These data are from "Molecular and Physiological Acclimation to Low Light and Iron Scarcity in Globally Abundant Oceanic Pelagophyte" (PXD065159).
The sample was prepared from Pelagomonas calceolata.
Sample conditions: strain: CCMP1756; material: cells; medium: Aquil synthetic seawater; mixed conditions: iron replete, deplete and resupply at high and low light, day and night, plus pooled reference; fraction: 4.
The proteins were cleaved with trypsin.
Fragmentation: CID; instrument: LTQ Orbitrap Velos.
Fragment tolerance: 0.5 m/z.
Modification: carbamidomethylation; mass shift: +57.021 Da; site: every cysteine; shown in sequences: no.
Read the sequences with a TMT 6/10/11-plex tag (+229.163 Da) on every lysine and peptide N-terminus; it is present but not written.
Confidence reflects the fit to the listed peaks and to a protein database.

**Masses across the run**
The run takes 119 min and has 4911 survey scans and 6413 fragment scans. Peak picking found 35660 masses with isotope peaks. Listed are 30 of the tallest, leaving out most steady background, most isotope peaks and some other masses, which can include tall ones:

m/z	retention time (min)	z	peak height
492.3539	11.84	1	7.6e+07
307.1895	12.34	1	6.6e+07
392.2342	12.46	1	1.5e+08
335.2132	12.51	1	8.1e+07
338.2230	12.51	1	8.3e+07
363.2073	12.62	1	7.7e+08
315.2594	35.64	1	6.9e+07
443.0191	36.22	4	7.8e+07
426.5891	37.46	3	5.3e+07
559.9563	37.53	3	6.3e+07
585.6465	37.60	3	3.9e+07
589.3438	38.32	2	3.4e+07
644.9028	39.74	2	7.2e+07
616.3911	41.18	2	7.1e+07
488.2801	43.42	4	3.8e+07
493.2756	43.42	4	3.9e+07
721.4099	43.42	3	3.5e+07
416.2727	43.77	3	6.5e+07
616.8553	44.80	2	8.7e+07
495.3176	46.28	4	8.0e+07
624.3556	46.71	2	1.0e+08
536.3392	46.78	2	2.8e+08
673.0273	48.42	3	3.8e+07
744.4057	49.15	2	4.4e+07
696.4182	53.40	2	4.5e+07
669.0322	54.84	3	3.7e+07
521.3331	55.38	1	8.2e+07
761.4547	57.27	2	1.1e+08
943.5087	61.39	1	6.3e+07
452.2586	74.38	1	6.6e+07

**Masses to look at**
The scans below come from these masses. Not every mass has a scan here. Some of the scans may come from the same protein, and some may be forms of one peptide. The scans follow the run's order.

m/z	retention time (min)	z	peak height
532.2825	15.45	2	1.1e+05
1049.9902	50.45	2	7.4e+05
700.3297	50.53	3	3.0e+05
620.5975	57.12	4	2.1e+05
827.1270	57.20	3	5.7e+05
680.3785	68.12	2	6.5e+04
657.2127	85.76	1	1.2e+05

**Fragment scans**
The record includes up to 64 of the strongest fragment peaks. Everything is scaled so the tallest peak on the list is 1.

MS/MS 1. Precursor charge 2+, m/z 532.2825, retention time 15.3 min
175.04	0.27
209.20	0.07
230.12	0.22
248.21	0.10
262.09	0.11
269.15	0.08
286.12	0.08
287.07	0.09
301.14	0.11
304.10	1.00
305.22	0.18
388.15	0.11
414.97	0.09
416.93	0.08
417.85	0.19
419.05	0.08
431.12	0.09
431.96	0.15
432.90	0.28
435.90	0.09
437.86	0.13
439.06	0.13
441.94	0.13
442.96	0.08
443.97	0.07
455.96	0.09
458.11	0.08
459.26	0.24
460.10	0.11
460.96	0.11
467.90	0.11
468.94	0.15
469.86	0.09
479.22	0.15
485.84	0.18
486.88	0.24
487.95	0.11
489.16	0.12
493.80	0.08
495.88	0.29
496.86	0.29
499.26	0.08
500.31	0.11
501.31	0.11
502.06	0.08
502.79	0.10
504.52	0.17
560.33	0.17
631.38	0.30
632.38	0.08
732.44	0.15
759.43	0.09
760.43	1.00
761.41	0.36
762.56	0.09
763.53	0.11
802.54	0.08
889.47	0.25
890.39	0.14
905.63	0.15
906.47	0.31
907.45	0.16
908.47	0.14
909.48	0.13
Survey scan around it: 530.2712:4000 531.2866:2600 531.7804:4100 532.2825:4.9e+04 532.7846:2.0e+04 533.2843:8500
Fragment annotation: y1 +R (175.04); y2 +E (304.10); b1 +A (301.14); b2 +S (388.15); b3 +A (459.26); b4 +T (560.33); b5 +A (631.38); b6 +E (760.43); b7 +E (889.47); y2-H2O (286.12); b5 M+1 (632.38); b6 M+1 (761.41); b7 M+1 (890.39)
Proposed peptide: ASATAEER (almost certain, 99%)

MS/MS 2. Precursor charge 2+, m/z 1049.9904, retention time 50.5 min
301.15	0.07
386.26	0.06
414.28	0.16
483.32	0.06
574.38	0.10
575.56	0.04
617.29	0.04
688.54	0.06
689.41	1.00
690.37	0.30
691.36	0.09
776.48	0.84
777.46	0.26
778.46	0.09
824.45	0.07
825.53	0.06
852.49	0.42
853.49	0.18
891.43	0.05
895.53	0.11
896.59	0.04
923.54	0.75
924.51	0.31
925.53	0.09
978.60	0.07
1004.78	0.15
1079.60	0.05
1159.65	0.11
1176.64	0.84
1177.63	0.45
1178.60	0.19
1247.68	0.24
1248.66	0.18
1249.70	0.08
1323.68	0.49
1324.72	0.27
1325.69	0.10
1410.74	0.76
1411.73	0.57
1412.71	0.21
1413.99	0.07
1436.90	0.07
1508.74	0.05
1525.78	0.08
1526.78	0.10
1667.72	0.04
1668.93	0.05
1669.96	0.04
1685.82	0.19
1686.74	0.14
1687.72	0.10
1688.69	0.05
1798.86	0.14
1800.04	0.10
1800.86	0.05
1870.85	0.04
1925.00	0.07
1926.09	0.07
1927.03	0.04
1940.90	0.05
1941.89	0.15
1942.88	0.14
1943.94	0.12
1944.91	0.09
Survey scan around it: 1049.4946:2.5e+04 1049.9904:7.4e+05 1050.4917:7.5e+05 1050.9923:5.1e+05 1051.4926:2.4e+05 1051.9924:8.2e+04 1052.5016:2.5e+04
Fragment annotation: y6 (776.48); y7 +D (891.43); y8 +S (978.60); y9 +T (1079.60); y10 +P (1176.64); y11 +A (1247.68); y12 +Y (1410.74); y13 +D (1525.78); y14 +C (1685.82); y15 +I (1798.86); b1 +A (301.15); b3 +IC (574.38); b4 +D (689.41); b5 +Y (852.49); b6 +A (923.54); b10 (1323.68); b11 +L (1436.90); b15 (1925.00); y10-NH3 (1159.65); y13-NH3 (1508.74); a2 (386.26); a5 (824.45); a6 (895.53); b2 or y3-H2O (414.28); b3 M+1 (575.56); b4 M+1 (690.37); y6 M+1 (777.46); b5 M+1 (853.49); b6 M+1 (924.51); y10 M+1 (1177.63); y11 M+1 (1248.66); b10 M+1 (1324.72); y12 M+1 (1411.73); y14 M+1 (1686.74); y15 M+1 (1800.04); b15 M+1 (1926.09)
Proposed peptide: AICDYAPTSDLCAQER (almost certain, 99%)

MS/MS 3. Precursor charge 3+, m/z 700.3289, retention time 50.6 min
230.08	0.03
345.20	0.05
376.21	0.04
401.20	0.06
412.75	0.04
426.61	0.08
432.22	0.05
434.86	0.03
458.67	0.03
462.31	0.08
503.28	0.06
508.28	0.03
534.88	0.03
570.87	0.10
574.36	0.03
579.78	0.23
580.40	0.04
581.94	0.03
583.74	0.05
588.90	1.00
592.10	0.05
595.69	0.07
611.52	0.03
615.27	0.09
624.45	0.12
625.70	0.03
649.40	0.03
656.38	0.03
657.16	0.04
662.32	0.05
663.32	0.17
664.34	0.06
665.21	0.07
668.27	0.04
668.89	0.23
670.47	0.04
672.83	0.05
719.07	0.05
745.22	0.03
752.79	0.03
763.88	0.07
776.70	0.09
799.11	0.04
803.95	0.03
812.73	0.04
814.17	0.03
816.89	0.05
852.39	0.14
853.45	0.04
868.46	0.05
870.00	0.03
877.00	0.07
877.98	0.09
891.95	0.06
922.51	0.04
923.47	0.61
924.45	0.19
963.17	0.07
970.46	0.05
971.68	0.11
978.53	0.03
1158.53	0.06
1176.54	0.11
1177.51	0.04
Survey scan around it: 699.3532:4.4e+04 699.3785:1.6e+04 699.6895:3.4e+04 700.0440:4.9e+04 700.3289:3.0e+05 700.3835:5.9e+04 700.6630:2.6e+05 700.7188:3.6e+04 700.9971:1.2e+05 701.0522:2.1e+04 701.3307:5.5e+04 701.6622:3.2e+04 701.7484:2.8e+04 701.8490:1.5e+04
Same neutral mass as scan 2, in a different charge state and at about the same time. The peaks in common include that scan's b3, b5, b6, y8 and y10.
Fragment annotation: y3 +QER (432.22); y4 +A (503.28); y5 +C (663.32); y8 +SDL (978.53); y10 +PT (1176.54); y10^2 (588.90); y11^2 +A (624.45); b3 +AIC (574.36); b5 +DY (852.39); b6 +A (923.47); b6^2 (462.31); b10^2 (662.32); y10-H2O (1158.53); y10-H2O^2 (579.78); y11-H2O^2 (615.27); y5 M+1 (664.34); b5 M+1 (853.45); b6 M+1 (924.45); y10 M+1 (1177.51)
Proposed peptide: AICDYAPTSDLCAQER (almost certain, 99%)

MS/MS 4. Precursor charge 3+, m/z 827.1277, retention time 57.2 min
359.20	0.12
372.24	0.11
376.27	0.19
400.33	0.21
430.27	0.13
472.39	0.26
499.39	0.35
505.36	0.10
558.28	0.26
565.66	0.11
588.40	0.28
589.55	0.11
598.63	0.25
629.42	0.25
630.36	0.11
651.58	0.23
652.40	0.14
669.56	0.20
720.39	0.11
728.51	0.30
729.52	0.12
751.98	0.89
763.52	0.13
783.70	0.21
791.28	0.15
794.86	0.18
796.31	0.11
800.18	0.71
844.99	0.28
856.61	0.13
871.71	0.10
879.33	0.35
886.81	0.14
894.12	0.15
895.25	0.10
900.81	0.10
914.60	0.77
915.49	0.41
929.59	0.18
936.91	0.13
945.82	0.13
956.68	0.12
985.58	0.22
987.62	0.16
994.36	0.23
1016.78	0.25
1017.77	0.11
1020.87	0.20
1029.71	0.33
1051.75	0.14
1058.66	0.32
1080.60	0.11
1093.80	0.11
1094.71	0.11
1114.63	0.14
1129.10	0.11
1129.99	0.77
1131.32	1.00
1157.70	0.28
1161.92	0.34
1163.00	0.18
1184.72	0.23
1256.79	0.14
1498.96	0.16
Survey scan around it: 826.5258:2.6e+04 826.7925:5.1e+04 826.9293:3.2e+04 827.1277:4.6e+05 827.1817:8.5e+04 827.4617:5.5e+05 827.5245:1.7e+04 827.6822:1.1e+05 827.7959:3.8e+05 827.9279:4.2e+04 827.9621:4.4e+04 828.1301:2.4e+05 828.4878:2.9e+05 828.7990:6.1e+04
Fragment annotation: y1 +K (376.27); y2 +E (505.36); y3 +M(ox) (652.40); y5 +AK (1080.60); y9^3 (499.39); y10^2 +A (783.70); b1 +E (359.20); b2 +A (430.27); b3 +Q (558.28); b4 +A (629.42); b5 +V (728.51); b8 +ADA (985.58); b9 +E (1114.63); y15-H2O^2 (1016.78); b14^2 or b7 (914.60); b4 M+1 (630.36); b5 M+1 (729.52)
Proposed peptide: EAQAVADAEATIAKM(ox)EK (almost certain, 99%)

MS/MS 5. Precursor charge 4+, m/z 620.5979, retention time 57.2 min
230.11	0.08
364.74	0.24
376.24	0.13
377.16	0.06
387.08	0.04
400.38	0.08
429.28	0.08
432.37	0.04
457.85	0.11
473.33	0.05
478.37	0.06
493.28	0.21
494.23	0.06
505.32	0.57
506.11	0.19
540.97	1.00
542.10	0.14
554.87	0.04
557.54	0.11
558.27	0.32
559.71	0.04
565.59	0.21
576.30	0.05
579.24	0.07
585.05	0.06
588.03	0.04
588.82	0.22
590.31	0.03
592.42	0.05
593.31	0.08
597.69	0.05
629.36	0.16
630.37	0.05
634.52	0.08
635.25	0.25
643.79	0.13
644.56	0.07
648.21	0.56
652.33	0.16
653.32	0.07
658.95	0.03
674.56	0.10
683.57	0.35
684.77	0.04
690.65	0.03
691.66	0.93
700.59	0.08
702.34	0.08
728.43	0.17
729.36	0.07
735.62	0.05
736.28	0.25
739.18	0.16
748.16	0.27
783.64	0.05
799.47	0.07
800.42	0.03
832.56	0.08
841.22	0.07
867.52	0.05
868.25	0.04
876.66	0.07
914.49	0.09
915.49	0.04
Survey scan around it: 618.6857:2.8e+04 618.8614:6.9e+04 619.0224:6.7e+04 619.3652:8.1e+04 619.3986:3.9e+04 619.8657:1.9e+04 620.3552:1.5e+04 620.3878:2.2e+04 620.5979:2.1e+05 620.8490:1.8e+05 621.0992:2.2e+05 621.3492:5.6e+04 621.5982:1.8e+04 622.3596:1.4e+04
Same neutral mass as scan 4, at another charge and at about the same time. Recurring here: that scan's b3, b4, b5, y1, y2, y3 and y10^2.
Fragment annotation: y1 +K (376.24); y2 +E (505.32); y3 +M(ox) (652.33); y5^2 +AK (540.97); y7^2 +TI (648.21); y8^2 +A (683.57); y9^2 +E (748.16); y10^2 +A (783.64); y12^2 +AD (876.66); b3 +EAQ (558.27); b4 +A (629.36); b5 +V (728.43); b5^2 (364.74); b6 +A (799.47); b6^2 (400.38); b7 +D (914.49); b7^2 (457.85); b8^2 +A (493.28); b10^2 +EA (593.31); b11^2 +T (643.79); b12^2 +I (700.59); y8-H2O^2 (674.56); b12-H2O^2 (691.66); b4 M+1 (630.37); y3 M+1 (653.32); b5 M+1 (729.36); b6 M+1 (800.42); b7 M+1 (915.49)
Proposed peptide: EAQAVADAEATIAKM(ox)EK (almost certain, 99%)

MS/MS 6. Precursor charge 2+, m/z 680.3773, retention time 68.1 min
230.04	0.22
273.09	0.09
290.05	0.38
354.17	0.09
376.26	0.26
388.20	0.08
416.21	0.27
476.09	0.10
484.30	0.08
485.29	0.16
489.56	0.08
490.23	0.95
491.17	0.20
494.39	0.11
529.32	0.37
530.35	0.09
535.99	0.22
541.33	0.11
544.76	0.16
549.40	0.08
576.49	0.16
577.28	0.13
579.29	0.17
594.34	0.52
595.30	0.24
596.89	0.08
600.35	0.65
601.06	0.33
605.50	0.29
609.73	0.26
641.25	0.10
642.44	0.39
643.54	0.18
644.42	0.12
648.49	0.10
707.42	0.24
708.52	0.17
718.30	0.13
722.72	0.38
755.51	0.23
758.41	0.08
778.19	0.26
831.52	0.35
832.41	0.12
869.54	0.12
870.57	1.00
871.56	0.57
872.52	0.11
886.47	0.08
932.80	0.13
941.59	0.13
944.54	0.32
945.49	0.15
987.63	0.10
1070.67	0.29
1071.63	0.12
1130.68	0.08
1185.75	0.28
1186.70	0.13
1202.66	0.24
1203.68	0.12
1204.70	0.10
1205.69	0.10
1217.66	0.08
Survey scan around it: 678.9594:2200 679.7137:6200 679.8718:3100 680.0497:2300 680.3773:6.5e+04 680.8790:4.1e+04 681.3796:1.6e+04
Fragment annotation: y2 +DR (290.05); y4 +AE (490.23); y6 +LD (718.30); y7 +L (831.52); y8 +L (944.54); b2 +WL (529.32); b3 +L (642.44); b4 +L (755.51); b5 +D (870.57); b6 +A (941.59); b7 +E (1070.67); b8 +D (1185.75); a1 (388.20); b1 or y7^2 (416.21); y4 M+1 (491.17); b2 M+1 (530.35); b3 M+1 (643.54); y7 M+1 (832.41); b5 M+1 (871.56); y8 M+1 (945.49); b7 M+1 (1071.63); b8 M+1 (1186.70)
Proposed peptide: WLLLDAEDR (almost certain, 99%)

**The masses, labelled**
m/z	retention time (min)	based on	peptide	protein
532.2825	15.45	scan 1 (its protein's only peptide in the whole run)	ASATAEER	Pyrrolo-quinoline quinone repeat domain-containing protein (A0A7S4A1B3) (rests on one peptide)
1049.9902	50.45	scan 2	AICDYAPTSDLCAQER	Uncharacterized protein (A0A7S4E3E3)
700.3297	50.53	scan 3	AICDYAPTSDLCAQER	Uncharacterized protein (A0A7S4E3E3)
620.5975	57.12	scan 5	EAQAVADAEATIAKM(ox)EK	Uncharacterized protein (A0A7S4E3E3)
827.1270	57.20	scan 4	EAQAVADAEATIAKM(ox)EK	Uncharacterized protein (A0A7S4E3E3)
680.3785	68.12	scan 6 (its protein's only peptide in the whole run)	WLLLDAEDR	J domain-containing protein (A0A8J2SHW6) (rests on one peptide)
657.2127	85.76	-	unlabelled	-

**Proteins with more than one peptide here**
- Scans 2, 3, 4 and 5: 2 peptides of Uncharacterized protein (PCAL00307_LOCUS3021, A0A7S4E3E3). These scans cover residues 67-82 and 121-137 of its 267 residues.